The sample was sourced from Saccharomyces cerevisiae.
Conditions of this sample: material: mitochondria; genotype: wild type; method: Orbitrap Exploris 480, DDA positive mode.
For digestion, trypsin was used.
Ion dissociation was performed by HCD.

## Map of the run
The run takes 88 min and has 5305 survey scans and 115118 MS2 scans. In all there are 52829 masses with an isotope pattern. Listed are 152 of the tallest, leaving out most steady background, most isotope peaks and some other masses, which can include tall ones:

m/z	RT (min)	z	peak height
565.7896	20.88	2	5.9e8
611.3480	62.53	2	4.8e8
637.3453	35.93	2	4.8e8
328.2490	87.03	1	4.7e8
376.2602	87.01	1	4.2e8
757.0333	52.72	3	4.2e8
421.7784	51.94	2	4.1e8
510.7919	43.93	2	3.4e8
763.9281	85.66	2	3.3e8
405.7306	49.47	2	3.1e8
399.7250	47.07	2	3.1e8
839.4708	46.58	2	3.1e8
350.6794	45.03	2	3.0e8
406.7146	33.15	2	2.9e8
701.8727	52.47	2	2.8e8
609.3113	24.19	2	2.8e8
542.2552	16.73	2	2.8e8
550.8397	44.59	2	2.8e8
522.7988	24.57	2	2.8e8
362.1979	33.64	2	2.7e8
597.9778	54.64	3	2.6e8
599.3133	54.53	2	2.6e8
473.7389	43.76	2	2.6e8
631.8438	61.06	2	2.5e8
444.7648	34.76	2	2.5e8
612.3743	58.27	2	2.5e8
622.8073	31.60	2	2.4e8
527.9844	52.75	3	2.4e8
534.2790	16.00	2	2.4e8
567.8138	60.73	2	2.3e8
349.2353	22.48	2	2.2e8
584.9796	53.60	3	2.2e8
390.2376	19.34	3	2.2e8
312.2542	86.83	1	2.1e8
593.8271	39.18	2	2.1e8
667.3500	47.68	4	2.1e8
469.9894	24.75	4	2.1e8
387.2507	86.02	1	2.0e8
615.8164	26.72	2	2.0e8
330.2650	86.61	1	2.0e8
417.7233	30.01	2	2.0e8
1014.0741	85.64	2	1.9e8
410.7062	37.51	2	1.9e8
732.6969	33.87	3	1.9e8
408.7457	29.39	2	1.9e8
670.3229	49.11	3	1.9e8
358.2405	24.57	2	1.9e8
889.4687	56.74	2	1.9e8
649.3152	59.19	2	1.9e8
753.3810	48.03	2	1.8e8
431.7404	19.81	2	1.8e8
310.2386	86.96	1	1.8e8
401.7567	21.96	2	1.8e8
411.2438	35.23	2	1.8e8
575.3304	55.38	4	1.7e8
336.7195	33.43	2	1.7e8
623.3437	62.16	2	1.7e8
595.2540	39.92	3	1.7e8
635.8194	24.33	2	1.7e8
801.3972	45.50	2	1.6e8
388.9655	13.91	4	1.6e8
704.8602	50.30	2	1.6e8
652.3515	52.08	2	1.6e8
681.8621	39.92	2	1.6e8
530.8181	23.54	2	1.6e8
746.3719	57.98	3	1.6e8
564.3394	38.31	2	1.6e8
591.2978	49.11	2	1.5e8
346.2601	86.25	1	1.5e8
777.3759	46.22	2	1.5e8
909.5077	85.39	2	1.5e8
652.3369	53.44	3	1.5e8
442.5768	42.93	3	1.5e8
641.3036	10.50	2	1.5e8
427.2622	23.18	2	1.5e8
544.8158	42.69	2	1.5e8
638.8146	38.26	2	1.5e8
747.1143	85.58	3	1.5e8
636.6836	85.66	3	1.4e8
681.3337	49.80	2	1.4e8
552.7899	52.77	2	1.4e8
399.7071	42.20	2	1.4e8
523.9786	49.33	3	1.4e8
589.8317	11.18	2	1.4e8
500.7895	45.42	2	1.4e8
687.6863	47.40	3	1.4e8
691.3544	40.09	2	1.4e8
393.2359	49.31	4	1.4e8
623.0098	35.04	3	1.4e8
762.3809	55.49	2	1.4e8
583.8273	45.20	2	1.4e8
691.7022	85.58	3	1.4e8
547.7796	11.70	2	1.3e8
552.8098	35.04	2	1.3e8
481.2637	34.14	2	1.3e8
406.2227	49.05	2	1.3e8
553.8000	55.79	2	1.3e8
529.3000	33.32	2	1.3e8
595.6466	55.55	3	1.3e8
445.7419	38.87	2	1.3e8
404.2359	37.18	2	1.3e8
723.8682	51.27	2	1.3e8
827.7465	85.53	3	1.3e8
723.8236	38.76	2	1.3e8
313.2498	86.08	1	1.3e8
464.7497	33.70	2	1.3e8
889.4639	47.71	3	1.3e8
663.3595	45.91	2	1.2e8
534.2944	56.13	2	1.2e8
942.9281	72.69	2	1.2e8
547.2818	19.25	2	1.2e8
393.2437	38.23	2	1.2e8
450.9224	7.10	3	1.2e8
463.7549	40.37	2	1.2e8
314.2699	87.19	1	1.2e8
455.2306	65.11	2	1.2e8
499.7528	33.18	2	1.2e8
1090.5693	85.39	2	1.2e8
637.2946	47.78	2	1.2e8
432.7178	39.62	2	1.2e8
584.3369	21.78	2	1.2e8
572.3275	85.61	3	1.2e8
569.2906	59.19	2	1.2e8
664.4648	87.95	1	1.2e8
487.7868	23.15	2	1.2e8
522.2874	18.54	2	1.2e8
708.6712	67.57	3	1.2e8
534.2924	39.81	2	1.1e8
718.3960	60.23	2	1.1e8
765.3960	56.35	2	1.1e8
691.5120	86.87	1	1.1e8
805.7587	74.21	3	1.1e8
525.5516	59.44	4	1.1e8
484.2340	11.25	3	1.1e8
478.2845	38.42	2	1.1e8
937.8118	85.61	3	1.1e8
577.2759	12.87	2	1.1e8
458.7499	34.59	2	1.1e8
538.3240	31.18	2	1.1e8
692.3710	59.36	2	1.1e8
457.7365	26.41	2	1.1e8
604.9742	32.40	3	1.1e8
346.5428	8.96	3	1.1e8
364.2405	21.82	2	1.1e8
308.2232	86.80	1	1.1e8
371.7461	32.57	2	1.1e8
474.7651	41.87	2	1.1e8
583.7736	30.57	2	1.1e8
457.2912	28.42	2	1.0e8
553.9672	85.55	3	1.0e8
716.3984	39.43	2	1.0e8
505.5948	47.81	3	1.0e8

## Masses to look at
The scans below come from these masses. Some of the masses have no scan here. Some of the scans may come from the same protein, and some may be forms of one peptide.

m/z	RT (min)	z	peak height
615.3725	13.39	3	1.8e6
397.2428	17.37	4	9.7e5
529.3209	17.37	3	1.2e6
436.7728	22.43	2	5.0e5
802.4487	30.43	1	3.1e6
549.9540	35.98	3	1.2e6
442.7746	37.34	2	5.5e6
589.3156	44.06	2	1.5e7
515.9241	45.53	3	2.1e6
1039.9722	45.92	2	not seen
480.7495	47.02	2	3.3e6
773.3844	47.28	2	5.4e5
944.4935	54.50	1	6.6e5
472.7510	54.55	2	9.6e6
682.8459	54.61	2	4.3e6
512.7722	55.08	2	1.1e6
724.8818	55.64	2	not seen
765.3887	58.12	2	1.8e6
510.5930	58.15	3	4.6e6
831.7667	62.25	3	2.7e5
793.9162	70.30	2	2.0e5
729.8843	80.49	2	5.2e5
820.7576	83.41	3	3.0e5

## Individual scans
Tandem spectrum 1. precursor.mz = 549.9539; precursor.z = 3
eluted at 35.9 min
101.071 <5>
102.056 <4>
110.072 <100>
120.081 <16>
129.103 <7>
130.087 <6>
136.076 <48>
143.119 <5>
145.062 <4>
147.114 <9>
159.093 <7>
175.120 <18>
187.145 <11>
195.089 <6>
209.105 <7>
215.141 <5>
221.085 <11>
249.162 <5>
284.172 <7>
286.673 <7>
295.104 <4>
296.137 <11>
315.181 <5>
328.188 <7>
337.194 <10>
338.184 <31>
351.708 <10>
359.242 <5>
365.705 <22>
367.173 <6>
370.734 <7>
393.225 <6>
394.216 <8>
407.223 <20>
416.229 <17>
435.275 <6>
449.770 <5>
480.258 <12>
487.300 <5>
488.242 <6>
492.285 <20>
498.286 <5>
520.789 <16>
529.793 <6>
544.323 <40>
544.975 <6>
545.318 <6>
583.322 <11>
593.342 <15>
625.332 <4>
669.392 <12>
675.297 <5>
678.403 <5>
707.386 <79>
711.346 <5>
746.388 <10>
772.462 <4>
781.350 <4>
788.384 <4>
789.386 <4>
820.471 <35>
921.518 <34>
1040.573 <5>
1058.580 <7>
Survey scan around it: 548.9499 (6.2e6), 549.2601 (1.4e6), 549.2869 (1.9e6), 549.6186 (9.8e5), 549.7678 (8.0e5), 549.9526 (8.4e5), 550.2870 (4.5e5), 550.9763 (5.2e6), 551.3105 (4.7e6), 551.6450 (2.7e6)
Assignment: YAHM(+15.99)VGLLYGIEHK isolated at M+1, 70%
Fragment annotation:
imm E: 102.056
imm H: 110.072
y1-H2O+: 129.103
y1-NH3+: 130.087
imm Y: 136.076
y1+: 147.114
y2+: 284.172
y5+: 583.322
b6+: 675.297
y6+: 746.388
b7+: 788.384
b7+ iso1: 789.386

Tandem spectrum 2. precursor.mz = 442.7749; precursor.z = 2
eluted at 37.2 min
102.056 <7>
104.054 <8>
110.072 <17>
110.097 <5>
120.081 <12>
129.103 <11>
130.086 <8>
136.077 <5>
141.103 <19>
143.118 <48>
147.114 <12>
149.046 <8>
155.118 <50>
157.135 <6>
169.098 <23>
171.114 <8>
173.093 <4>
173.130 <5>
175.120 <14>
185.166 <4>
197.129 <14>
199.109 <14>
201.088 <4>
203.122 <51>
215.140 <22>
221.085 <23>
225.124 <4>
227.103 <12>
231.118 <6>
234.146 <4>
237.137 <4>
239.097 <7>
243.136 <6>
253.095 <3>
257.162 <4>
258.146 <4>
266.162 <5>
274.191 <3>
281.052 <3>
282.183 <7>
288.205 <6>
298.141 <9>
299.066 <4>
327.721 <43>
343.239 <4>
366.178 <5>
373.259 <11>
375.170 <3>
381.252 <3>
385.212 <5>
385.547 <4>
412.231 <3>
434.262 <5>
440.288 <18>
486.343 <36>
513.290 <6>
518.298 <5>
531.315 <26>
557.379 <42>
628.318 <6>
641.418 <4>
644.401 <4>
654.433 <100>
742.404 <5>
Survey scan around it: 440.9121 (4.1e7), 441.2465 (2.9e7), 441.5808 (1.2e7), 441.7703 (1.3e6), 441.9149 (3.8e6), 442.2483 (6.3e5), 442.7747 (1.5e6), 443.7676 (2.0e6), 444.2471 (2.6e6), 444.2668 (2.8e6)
Assignment: VMPAIVVR, 99%
Fragment annotation:
imm M: 104.054
y1+: 175.120
a2+: 203.122
b2+: 231.118
y2-NH3+: 257.162
y2+: 274.191
PAI internal: 282.183
y6++: 327.721
y3+: 373.259
PAIV internal: 381.252
p-NH3++: 434.262
y4+: 486.343
y5+: 557.379
y6+: 654.433

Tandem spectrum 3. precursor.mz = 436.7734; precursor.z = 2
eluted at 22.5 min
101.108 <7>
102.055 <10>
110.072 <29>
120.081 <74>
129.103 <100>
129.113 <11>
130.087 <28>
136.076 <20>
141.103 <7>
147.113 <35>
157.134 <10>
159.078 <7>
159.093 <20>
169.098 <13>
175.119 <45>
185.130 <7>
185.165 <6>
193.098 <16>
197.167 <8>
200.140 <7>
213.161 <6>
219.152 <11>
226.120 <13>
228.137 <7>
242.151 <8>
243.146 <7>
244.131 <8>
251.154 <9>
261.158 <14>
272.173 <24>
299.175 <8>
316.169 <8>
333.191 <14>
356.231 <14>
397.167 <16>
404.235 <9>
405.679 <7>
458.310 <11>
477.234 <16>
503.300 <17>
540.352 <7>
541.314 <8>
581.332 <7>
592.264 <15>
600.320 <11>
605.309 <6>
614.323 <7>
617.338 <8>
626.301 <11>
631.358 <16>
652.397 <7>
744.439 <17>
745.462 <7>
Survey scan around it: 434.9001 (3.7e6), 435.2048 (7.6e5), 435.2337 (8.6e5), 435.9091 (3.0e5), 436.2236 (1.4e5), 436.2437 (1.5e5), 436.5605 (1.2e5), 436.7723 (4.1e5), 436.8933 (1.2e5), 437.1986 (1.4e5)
Assignment: KLQVAWK, 99%
Fragment annotation:
a1+: 101.108
y1-H2O+: 129.103
y1-NH3+: 130.087
y1+: 147.113
imm W: 159.093
QVA internal: 299.175
y2-NH3+: 316.169
y2+: 333.191
y3+: 404.235
y4+: 503.300
b5+: 540.352
y5+: 631.358
y6+: 744.439

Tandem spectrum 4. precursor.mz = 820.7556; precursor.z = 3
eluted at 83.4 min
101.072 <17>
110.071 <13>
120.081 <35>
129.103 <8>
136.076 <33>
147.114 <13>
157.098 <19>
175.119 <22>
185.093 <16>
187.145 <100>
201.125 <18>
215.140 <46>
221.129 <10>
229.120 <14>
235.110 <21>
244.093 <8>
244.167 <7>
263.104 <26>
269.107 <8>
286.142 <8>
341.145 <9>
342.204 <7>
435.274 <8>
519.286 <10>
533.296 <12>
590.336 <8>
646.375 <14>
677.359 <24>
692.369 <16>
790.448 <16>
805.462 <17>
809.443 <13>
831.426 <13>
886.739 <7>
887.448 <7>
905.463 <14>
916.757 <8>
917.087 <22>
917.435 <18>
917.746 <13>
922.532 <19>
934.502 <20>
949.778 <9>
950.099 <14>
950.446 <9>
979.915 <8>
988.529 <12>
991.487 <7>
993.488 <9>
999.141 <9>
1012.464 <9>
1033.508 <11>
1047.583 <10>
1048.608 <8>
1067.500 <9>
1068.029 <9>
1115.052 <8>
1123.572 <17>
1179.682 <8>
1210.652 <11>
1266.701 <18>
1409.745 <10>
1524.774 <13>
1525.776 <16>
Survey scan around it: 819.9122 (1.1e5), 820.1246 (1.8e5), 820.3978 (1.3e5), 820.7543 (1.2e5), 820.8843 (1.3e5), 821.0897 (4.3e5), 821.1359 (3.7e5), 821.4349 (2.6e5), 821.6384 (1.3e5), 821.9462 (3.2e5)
Assignment: TLLDIDQHN(+0.98)AQYLELQEFIR, 98%
Fragment annotation:
imm Q: 101.072
imm H: 110.071
imm F: 120.081
imm Y: 136.076
y1+: 175.119
a2+: 187.145
LD-CO internal: 201.125
b2+: 215.140
LD internal: 229.120
DQ internal: 244.093
LLD internal: 342.204
y3+: 435.274
YLEL internal: 519.286
y5+: 692.369
y6+: 805.462
y13++: 831.426
y7+: 934.502
b9-H2O+: 1033.508
y8+: 1047.583
y18-NH3++: 1115.052
y18++: 1123.572
y9+: 1210.652
y11+: 1409.745
y12+: 1524.774
y12+ iso1: 1525.776

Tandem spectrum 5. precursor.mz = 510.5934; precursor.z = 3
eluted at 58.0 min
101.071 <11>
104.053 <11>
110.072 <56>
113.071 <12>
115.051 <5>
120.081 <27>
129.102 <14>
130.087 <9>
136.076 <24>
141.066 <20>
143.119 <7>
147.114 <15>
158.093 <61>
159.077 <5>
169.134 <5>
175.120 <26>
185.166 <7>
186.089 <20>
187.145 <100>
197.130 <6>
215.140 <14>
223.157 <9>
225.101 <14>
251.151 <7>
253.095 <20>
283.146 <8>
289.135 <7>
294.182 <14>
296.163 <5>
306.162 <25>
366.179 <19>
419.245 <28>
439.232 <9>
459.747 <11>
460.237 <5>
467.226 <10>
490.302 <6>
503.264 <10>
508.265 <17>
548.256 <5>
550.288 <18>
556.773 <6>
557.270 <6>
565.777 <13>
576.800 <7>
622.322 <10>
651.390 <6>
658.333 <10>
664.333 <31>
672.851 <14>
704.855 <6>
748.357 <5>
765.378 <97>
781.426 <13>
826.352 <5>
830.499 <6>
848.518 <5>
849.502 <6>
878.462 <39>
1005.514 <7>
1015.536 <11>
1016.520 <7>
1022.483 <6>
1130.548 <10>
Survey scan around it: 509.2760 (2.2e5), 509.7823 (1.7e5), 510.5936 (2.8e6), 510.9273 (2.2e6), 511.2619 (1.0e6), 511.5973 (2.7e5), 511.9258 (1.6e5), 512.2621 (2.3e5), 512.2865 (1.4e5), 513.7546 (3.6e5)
Assignment: NATLDHITNMIMR, 99%
Fragment annotation:
imm M: 104.053
imm H: 110.072
a2+: 158.093
y1+: 175.120
b2+: 186.089
TL-CO internal: 187.145
TL-H2O internal: 197.130
TL internal: 215.140
HI-CO internal: 223.157
DH-CO internal: 225.101
HI internal: 251.151
DH internal: 253.095
y2-NH3+: 289.135
y2+: 306.162
LDH internal: 366.179
y3+: 419.245
TLDH internal: 467.226
y8++: 508.265
y4+: 550.288
y9-H2O++: 556.773
y9-NH3++: 557.270
y9++: 565.777
y10++: 622.322
y5+: 664.333
y11++: 672.851
b7-NH3+: 748.357
y6+: 765.378
y7+: 878.462
y8+: 1015.536
y9+: 1130.548

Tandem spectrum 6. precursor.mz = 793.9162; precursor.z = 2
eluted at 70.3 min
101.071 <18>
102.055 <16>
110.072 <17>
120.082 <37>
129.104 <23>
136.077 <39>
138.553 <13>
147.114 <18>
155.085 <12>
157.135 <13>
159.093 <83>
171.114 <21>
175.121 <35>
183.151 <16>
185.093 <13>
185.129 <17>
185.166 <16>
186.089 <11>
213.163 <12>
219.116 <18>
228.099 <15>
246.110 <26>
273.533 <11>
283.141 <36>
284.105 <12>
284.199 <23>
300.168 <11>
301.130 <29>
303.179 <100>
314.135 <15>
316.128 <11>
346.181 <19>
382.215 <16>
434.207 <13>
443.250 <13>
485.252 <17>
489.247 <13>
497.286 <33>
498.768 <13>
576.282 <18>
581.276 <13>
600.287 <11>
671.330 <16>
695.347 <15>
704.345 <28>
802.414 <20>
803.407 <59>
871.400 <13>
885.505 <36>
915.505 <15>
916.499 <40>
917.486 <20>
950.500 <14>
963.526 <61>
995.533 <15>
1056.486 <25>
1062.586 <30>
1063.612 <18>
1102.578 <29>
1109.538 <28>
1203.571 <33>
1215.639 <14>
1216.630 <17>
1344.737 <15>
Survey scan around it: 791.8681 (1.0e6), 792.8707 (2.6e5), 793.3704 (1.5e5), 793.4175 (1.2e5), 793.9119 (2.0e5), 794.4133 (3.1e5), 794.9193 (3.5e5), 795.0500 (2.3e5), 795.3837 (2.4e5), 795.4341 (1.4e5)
Assignment: IAWNWIVQSAN(+0.98)QR, 90%
Fragment annotation:
imm Q: 101.071
a2+: 157.135
imm W: 159.093
y1+: 175.121
b2+: 185.129
y2+: 303.179
b4+: 485.252
y4+: 489.247
y5+: 576.282
y10-NH3++: 600.287
b5+: 671.330
y6+: 704.345
y7+: 803.407
y8+: 916.499
y9+: 1102.578
y10+: 1216.630

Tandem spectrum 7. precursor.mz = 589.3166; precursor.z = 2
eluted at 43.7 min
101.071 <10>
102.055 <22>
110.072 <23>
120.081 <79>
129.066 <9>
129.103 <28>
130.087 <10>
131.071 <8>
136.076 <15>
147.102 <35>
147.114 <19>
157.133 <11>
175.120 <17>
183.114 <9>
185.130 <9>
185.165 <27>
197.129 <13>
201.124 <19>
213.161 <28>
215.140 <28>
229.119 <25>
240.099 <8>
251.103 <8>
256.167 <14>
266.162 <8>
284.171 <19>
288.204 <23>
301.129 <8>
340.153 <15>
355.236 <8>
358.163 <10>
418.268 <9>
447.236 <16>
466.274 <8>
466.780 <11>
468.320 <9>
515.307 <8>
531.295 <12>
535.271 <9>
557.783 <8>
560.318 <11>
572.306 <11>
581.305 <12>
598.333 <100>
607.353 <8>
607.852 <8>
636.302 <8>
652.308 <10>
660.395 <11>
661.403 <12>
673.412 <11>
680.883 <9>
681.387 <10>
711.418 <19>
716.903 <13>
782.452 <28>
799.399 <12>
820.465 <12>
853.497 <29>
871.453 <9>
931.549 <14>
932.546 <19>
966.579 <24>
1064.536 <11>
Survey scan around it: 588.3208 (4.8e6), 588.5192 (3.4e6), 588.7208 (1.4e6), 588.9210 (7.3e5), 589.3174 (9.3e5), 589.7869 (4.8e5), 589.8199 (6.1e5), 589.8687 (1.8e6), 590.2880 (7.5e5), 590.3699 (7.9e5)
Assignment: LDEFLIYHK, 99%
Fragment annotation:
imm E: 102.055
imm H: 110.072
imm F: 120.081
y1-H2O+: 129.103
y1-NH3+: 130.087
imm Y: 136.076
y1+: 147.114
a2+: 201.124
b2+: 229.119
y2-H2O+: 266.162
y2+: 284.171
b3-H2O+: 340.153
b3+: 358.163
y3+: 447.236
y4+: 560.318
y5+: 673.412
y6+: 820.465
y8+: 1064.536
Likely co-fragmented peptide: LVLAAIPPTQR (2+, m/z 589.87): y1+ 175.120, b2+ 213.161, b5+ 468.320, y5+ 598.333, y6+ 711.418, y7+ 782.452, y8+ 853.497, y9+ 966.579

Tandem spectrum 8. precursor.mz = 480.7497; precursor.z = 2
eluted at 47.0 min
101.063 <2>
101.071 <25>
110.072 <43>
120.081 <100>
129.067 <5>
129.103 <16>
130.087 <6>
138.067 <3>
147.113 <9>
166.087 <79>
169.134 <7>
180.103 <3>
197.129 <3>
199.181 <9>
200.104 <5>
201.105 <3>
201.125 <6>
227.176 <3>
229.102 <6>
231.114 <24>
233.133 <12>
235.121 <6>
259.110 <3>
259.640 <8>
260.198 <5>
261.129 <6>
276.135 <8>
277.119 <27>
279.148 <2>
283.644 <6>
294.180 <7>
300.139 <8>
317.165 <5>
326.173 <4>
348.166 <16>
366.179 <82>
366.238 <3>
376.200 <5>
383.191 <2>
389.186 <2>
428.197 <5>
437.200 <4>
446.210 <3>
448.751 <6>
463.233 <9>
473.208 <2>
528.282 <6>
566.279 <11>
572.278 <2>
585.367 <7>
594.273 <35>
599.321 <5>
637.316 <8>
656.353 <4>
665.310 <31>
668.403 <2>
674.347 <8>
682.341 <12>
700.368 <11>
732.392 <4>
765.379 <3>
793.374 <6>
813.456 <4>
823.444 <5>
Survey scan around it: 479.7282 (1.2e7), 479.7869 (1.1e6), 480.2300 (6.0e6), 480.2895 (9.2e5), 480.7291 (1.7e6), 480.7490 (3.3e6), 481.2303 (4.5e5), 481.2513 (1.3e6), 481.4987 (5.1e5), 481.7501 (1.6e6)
Assignment: M(+15.99)LTASFFK, 99%
Fragment annotation:
imm F: 120.081
y1-H2O+: 129.103
y1-NH3+: 130.087
y1+: 147.113
b2-CH4SO+: 197.129
a2+: 233.133
b2+: 261.129
y2+: 294.180
p-CH4SO++: 448.751
y4+: 528.282
y5+: 599.321
y6+: 700.368
y7+: 813.456

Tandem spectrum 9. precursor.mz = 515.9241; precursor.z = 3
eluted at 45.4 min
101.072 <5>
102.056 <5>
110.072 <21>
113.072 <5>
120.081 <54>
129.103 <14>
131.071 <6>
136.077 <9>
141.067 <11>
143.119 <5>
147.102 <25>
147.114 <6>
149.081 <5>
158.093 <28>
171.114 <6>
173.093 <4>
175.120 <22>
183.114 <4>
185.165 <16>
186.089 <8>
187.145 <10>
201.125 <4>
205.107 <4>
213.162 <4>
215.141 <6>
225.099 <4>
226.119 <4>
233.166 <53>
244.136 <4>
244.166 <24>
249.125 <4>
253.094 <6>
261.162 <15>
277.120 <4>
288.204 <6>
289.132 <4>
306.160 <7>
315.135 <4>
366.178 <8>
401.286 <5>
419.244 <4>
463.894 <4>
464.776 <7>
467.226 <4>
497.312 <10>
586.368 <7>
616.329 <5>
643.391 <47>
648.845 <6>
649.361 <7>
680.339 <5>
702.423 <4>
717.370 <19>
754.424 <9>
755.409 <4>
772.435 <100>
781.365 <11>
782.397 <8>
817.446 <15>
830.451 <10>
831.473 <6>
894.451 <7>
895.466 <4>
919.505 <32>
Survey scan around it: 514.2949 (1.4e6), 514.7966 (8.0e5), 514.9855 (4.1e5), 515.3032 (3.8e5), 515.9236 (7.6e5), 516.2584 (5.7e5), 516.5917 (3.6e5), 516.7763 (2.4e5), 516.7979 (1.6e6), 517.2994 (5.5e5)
Against scan 5, this peptide measures about 15.99 Da heavier. The peaks in common include scan 5's b2+, y1+, y2+ and y3+. Shifted by that mass: scan 5's y6+ to 781.365, y7+ to 894.451.
Assignment: NATLDHITNM(+15.99)IMR, 90%
Fragment annotation:
imm H: 110.072
a2+: 158.093
y1+: 175.120
b2+: 186.089
y2-NH3+: 289.132
y2+: 306.160
y3+: 419.244
y5-CH4SO+: 616.329
y6-CH4SO+: 717.370
y6+: 781.365
y7-CH4SO+: 830.451
y7+: 894.451

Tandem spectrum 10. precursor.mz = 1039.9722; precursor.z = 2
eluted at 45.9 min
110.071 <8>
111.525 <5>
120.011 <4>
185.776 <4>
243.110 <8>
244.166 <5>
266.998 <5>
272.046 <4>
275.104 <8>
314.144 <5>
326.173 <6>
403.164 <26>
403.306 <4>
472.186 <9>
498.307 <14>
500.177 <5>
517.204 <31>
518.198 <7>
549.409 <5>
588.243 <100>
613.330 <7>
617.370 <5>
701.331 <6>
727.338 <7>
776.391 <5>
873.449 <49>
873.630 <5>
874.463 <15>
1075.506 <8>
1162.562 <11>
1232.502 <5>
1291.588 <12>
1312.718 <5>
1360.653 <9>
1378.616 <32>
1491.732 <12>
Assignment: (-17.03)-QYQNALSESSDPYDTHLK, 99%
Fragment annotation:
imm H: 110.071
QN internal: 243.110
b2+: 275.104
QNA internal: 314.144
b3+: 403.164
y4+: 498.307
b4-NH3+: 500.177
b4+: 517.204
b5+: 588.243
y5+: 613.330
b6+: 701.331
y6+: 776.391
y7+: 873.449
y9+: 1075.506
y11+: 1291.588
y12+: 1378.616

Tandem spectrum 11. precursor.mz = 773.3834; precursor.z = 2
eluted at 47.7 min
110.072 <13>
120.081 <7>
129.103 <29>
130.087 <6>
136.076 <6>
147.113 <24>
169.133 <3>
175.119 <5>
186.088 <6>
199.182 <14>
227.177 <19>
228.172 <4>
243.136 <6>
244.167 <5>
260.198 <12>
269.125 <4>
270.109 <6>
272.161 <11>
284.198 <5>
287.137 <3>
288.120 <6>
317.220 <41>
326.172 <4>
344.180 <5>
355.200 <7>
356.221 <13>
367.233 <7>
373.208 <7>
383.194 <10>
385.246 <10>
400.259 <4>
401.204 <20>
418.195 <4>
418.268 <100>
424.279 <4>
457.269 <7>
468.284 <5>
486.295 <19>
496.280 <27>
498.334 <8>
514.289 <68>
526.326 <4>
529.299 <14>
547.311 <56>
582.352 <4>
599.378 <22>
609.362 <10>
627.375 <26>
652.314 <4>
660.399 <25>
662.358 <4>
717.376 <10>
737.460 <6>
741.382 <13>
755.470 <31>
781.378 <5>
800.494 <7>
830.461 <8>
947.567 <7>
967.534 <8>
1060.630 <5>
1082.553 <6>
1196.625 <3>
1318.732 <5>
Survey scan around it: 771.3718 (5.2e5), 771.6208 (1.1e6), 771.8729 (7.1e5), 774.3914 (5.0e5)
Assignment: NATLDHITNM(+15.99)IMR, 50%; or NATLDHITNMIM(+15.99)R, 40%
Fragment annotation for the leading candidate:
imm H: 110.072
y1+: 175.119
b2+: 186.088
b3-H2O+: 269.125
b3-NH3+: 270.109
b3+: 287.137
b7++: 383.194
b6+: 652.314
y6-CH4SO+: 717.376
p-CH4SO++: 741.382
y6+: 781.378
y7-CH4SO+: 830.461
y9-CH4SO+: 1082.553

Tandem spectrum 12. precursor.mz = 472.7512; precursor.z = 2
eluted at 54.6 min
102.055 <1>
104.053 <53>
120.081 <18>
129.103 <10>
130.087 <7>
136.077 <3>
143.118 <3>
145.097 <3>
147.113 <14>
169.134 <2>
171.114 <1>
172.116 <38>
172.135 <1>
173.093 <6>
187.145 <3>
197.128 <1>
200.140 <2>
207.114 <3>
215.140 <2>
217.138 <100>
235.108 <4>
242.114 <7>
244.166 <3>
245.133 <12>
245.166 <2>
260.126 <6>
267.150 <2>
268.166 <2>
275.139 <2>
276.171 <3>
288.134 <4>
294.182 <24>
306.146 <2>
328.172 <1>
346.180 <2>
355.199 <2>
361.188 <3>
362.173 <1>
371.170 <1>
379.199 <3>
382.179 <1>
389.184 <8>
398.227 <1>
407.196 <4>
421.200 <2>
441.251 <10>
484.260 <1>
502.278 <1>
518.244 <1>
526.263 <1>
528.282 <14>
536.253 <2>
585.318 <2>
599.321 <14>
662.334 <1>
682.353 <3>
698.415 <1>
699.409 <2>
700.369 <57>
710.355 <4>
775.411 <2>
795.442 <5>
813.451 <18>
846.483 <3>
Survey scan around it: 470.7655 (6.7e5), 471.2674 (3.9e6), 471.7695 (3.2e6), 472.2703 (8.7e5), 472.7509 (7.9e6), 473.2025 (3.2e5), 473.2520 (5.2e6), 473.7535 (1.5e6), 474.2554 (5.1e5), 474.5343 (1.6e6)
Compared with scan 8, this peptide measures about 16.00 Da lighter. The peaks in common include that scan's y1+, y2+, y4+, y5+, y6+ and y7+. Shifted by that mass: scan 8's b2+ to 245.133.
Assignment: MLTASFFK, 99%
Fragment annotation:
imm M: 104.053
imm F: 120.081
y1-H2O+: 129.103
y1-NH3+: 130.087
TA-CO internal: 145.097
y1+: 147.113
TA internal: 173.093
LT-CO internal: 187.145
LT-H2O internal: 197.128
SF-CO internal: 207.114
LT internal: 215.140
a2+: 217.138
SF internal: 235.108
TAS-H2O internal: 242.114
b2+: 245.133
TAS internal: 260.126
y2-H2O+: 276.171
ASF-H2O internal: 288.134
y2+: 294.182
ASF internal: 306.146
b3-H2O+: 328.172
b3+: 346.180
SFF internal: 382.179
y7-H2O++: 398.227
TASF internal: 407.196
y3+: 441.251
y4+: 528.282
y5+: 599.321
y6-H2O+: 682.353
y6+: 700.369
y7-H2O+: 795.442
y7+: 813.451

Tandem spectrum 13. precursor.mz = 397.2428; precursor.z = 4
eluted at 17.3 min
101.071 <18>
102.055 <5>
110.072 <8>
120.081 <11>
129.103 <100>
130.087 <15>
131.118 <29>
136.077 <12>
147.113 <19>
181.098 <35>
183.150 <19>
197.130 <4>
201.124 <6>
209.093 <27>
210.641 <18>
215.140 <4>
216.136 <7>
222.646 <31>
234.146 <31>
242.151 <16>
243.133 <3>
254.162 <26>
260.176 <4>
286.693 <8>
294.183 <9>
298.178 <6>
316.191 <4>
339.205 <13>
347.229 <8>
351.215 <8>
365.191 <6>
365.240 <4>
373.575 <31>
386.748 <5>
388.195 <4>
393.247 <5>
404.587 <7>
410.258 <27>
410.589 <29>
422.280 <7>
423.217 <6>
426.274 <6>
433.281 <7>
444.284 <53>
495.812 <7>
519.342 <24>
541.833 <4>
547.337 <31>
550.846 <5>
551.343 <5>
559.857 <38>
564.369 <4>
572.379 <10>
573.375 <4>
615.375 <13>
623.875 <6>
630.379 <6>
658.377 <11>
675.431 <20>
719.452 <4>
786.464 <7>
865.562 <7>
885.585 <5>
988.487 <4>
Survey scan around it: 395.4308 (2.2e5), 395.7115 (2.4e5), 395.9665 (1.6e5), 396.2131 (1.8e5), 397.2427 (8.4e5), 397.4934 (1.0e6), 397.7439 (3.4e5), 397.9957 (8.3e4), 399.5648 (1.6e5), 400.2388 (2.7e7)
Assignment: EPLQPRPPVKPLSK, 99%
Fragment annotation:
imm Q: 101.071
a1+: 102.055
y1-H2O+: 129.103
y1-NH3+: 130.087
y1+: 147.113
b2-H2O+: 209.093
y2-H2O+: 216.136
y4++: 222.646
y2+: 234.146
y5++: 286.693
PPV internal: 294.183
PLS internal: 298.178
PLQ internal: 339.205
y3+: 347.229
PRP internal: 351.215
y10+++: 373.575
PPVK internal: 422.280
y4-H2O+: 426.274
y8++: 433.281
y4+: 444.284
PRPPV internal: 547.337
y10-NH3++: 551.343
y10++: 559.857
y5+: 572.379
y11-NH3++: 615.375
PRPPVK internal: 675.431
y8+: 865.562

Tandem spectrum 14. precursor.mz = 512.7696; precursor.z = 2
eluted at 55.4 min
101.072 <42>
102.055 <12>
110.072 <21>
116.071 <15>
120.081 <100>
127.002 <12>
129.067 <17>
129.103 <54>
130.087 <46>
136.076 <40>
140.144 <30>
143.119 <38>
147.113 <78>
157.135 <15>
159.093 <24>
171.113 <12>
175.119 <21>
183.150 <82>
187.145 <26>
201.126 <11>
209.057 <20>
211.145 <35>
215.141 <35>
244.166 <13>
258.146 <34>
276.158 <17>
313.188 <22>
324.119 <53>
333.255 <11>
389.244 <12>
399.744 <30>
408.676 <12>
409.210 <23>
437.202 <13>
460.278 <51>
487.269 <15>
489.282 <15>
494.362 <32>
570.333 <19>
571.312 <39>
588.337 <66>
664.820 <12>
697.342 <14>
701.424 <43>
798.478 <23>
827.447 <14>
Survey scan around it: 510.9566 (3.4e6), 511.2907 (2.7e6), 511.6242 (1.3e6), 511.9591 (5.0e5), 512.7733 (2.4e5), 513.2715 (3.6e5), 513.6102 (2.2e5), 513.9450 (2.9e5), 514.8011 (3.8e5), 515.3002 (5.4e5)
Assignment: (-17.03)-QDPIQALEK, 99%
Fragment annotation:
imm Q: 101.072
imm E: 102.055
y1-H2O+: 129.103
y1-NH3+: 130.087
y1+: 147.113
b2-H2O+: 209.057
y2-H2O+: 258.146
y2+: 276.158
IQA internal: 313.188
b3+: 324.119
y3+: 389.244
y7++: 399.744
a4+: 409.210
b4+: 437.202
y4+: 460.278
y5-H2O+: 570.333
y5-NH3+: 571.312
y5+: 588.337
y6+: 701.424
y7+: 798.478

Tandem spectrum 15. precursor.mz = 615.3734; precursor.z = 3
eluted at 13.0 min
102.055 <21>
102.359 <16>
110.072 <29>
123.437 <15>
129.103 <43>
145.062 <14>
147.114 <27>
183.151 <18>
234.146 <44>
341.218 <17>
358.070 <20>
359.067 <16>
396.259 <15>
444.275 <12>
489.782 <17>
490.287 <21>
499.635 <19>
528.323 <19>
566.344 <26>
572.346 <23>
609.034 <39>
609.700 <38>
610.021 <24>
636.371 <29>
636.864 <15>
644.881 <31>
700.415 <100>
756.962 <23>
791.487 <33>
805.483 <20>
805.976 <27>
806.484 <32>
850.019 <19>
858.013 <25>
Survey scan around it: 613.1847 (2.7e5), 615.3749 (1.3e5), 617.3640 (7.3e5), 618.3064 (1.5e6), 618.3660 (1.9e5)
Assignment: TREPLQPRPPVKPLSK isolated at M+1, 80%
Fragment annotation:
imm E: 102.055
y1-H2O+: 129.103
y1+: 147.114
y2+: 234.146
y4+: 444.275
b8++: 489.782
b8++ iso1: 490.287
p-H2O+++: 609.034
b11++: 636.371
b12++: 700.415
b14++: 805.483

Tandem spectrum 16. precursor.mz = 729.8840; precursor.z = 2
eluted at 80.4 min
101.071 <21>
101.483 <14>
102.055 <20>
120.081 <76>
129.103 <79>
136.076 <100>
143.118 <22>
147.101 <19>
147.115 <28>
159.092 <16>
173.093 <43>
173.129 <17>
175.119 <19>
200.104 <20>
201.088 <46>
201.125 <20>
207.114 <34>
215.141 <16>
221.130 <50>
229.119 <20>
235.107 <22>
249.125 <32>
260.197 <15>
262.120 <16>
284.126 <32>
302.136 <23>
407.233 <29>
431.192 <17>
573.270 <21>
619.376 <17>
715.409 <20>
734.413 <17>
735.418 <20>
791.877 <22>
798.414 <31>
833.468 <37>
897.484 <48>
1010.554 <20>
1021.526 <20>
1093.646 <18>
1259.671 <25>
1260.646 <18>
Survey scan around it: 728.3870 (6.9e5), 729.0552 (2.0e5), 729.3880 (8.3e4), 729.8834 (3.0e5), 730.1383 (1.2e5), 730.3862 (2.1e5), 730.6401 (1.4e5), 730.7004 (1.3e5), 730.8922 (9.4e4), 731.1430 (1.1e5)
Assignment: AETFLVDYLM(+15.99)LK, 99%
Fragment annotation:
imm E: 102.055
imm F: 120.081
y1-H2O+: 129.103
imm Y: 136.076
y1+: 147.115
a2+: 173.093
b2+: 201.088
TF-CO internal: 221.130
TF internal: 249.125
y2+: 260.197
b3-H2O+: 284.126
b3+: 302.136
y3+: 407.233
b4-H2O+: 431.192
y6-CH4SO+: 734.413
y6+: 798.414
y7+: 897.484
y8+: 1010.554

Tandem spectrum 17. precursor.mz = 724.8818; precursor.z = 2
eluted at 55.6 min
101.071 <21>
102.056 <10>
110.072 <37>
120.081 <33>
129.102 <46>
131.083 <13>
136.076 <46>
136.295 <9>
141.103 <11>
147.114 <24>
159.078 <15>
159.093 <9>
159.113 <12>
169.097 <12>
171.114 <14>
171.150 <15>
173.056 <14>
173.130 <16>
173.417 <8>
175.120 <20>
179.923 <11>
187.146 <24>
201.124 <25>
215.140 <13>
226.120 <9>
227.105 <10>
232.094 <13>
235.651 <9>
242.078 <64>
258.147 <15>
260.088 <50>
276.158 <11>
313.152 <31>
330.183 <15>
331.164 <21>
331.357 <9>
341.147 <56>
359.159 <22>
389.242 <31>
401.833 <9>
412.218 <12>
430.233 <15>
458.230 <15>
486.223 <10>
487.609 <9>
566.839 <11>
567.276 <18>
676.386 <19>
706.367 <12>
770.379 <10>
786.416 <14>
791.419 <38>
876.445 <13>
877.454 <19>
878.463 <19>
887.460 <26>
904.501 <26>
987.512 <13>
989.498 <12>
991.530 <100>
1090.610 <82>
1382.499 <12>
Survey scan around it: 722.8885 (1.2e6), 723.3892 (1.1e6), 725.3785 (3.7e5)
Assignment: N(+0.98)GSVVSIDTSVLEK, 98%
Fragment annotation:
imm E: 102.056
y1-H2O+: 129.102
y1+: 147.114
b2+: 173.056
SI-CO internal: 173.130
SI internal: 201.124
a3+: 232.094
b3-H2O+: 242.078
y2-H2O+: 258.147
b3+: 260.088
y2+: 276.158
a4+: 331.164
b4-H2O+: 341.147
b4+: 359.159
y3+: 389.242
a5+: 430.233
b5+: 458.230
y6+: 676.386
y7+: 791.419
y8-NH3+: 887.460
y8+: 904.501
y9+: 991.530
y10+: 1090.610

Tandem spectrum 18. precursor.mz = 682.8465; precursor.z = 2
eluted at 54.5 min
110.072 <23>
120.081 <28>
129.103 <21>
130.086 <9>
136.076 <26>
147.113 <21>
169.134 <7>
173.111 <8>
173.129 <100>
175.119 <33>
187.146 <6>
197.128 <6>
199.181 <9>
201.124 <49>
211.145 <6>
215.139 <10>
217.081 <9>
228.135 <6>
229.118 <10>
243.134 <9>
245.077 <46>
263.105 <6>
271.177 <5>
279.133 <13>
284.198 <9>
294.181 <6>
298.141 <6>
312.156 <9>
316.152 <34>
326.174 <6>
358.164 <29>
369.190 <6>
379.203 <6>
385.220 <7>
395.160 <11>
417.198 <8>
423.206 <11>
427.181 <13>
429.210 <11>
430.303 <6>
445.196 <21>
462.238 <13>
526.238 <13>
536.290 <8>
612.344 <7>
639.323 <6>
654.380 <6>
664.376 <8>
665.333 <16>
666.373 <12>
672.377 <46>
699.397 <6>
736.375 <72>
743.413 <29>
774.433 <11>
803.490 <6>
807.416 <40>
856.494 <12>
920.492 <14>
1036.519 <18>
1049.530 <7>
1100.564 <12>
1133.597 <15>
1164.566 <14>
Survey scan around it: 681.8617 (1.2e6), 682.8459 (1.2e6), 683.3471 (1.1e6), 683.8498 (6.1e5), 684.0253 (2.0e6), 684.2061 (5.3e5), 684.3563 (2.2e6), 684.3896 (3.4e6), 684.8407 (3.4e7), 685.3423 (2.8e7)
Assignment: SLDELAPLM(+15.99)MTK, 95%; or SLDELAPLMM(+15.99)TK, 5%
Fragment annotation for the leading candidate:
y1-H2O+: 129.103
y1-NH3+: 130.086
y1+: 147.113
a2+: 173.129
b2+: 201.124
PL internal: 211.145
EL-CO internal: 215.139
DE-CO internal: 217.081
LD internal: 229.118
EL internal: 243.134
DE internal: 245.077
b3-H2O+: 298.141
b3+: 316.152
LDE internal: 358.164
y3+: 379.203
a4+: 417.198
b4-H2O+: 427.181
b4+: 445.196
y4-CH4SO+: 462.238
y4+: 526.238
y5+: 639.323
y6-CH4SO+: 672.377
y6+: 736.375
y7-CH4SO+: 743.413
y7+: 807.416
y8-CH4SO+: 856.494
y8+: 920.492
y9+: 1049.530
y10-CH4SO+: 1100.564
y10+: 1164.566

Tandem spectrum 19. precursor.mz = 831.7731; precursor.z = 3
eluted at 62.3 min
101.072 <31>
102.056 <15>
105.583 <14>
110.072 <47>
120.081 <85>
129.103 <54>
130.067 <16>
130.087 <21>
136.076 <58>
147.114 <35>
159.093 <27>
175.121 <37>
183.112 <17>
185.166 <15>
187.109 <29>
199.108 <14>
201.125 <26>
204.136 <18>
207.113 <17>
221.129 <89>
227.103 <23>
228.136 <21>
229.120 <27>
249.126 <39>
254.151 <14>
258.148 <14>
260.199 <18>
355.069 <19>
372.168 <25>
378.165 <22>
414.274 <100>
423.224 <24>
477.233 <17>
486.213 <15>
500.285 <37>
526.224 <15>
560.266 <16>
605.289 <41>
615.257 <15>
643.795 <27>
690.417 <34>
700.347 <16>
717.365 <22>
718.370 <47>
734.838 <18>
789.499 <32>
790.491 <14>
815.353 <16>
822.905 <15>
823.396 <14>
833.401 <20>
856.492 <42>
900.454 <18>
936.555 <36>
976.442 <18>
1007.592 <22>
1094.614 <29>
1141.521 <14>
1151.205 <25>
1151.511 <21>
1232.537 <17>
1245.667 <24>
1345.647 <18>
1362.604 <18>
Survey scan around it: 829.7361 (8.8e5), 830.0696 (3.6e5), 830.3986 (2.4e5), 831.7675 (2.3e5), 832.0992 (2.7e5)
Assignment: SFHNEKPETESLSAFVYLPGLK, 90%
Fragment annotation:
imm E: 102.056
imm H: 110.072
imm F: 120.081
y1-H2O+: 129.103
y1-NH3+: 130.087
imm Y: 136.076
y1+: 147.114
a2+: 207.113
y2+: 260.199
b3+: 372.168
y4+: 414.274
b4+: 486.213
b5+: 615.257
b11++: 643.795
y6+: 690.417
b13-H2O++: 734.838
y7+: 789.499
y8+: 936.555
y9+: 1007.592
y10+: 1094.614

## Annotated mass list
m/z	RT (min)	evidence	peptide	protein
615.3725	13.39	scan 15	TREPLQPRPPVKPLSK isolated at M+1 (uncertain)	MRP13, if the peptide is right
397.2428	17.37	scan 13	EPLQPRPPVKPLSK	MRP13
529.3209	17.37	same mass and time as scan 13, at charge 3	EPLQPRPPVKPLSK	MRP13
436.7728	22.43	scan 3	KLQVAWK	MRP13
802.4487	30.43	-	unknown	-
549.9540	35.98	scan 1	YAHM(+15.99)VGLLYGIEHK isolated at M+1 (uncertain)	MRP13, if the peptide is right
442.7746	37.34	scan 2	VMPAIVVR	RPL23A
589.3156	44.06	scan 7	LDEFLIYHK	MRP13
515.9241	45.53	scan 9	NATLDHITNM(+15.99)IMR	RSM7
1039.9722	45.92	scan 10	(-17.03)-QYQNALSESSDPYDTHLK	MRP13
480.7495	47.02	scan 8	M(+15.99)LTASFFK	MRP13
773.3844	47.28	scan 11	NATLDHITNM(+15.99)IMR (site uncertain)	RSM7
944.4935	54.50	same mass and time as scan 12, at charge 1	MLTASFFK	MRP13
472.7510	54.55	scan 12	MLTASFFK	MRP13
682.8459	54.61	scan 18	SLDELAPLM(+15.99)MTK (site uncertain)	RSM7
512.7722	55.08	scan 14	(-17.03)-QDPIQALEK	RSM7
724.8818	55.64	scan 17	N(+0.98)GSVVSIDTSVLEK	MDH3
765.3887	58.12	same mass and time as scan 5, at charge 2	NATLDHITNMIMR	RSM7
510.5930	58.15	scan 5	NATLDHITNMIMR	RSM7
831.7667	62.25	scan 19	SFHNEKPETESLSAFVYLPGLK	MDH3
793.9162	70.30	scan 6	IAWNWIVQSAN(+0.98)QR	RSM7
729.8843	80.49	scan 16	AETFLVDYLM(+15.99)LK	MDH3
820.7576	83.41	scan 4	TLLDIDQHN(+0.98)AQYLELQEFIR	MRP13

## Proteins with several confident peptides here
- Scans 3, 4, 7, 8, 10, 12 and 13: 6 peptides of Small ribosomal subunit protein mS27 (MRP13, P12686). These scans cover residues 48-56, 86-99, 145-152, 210-216 and 283-320 of its 339 residues. Scans 1 and 15 may belong here too.
- Scans 5, 6, 9, 11, 14 and 18: 4 peptides of Small ribosomal subunit protein uS7m (RSM7, P47150). These scans cover residues 111-123, 147-167 and 191-203 of its 247 residues.
- Scans 16, 17 and 19: 3 peptides of Malate dehydrogenase, peroxisomal (MDH3, P32419). These scans cover residues 153-164, 251-272 and 297-310 of its 343 residues.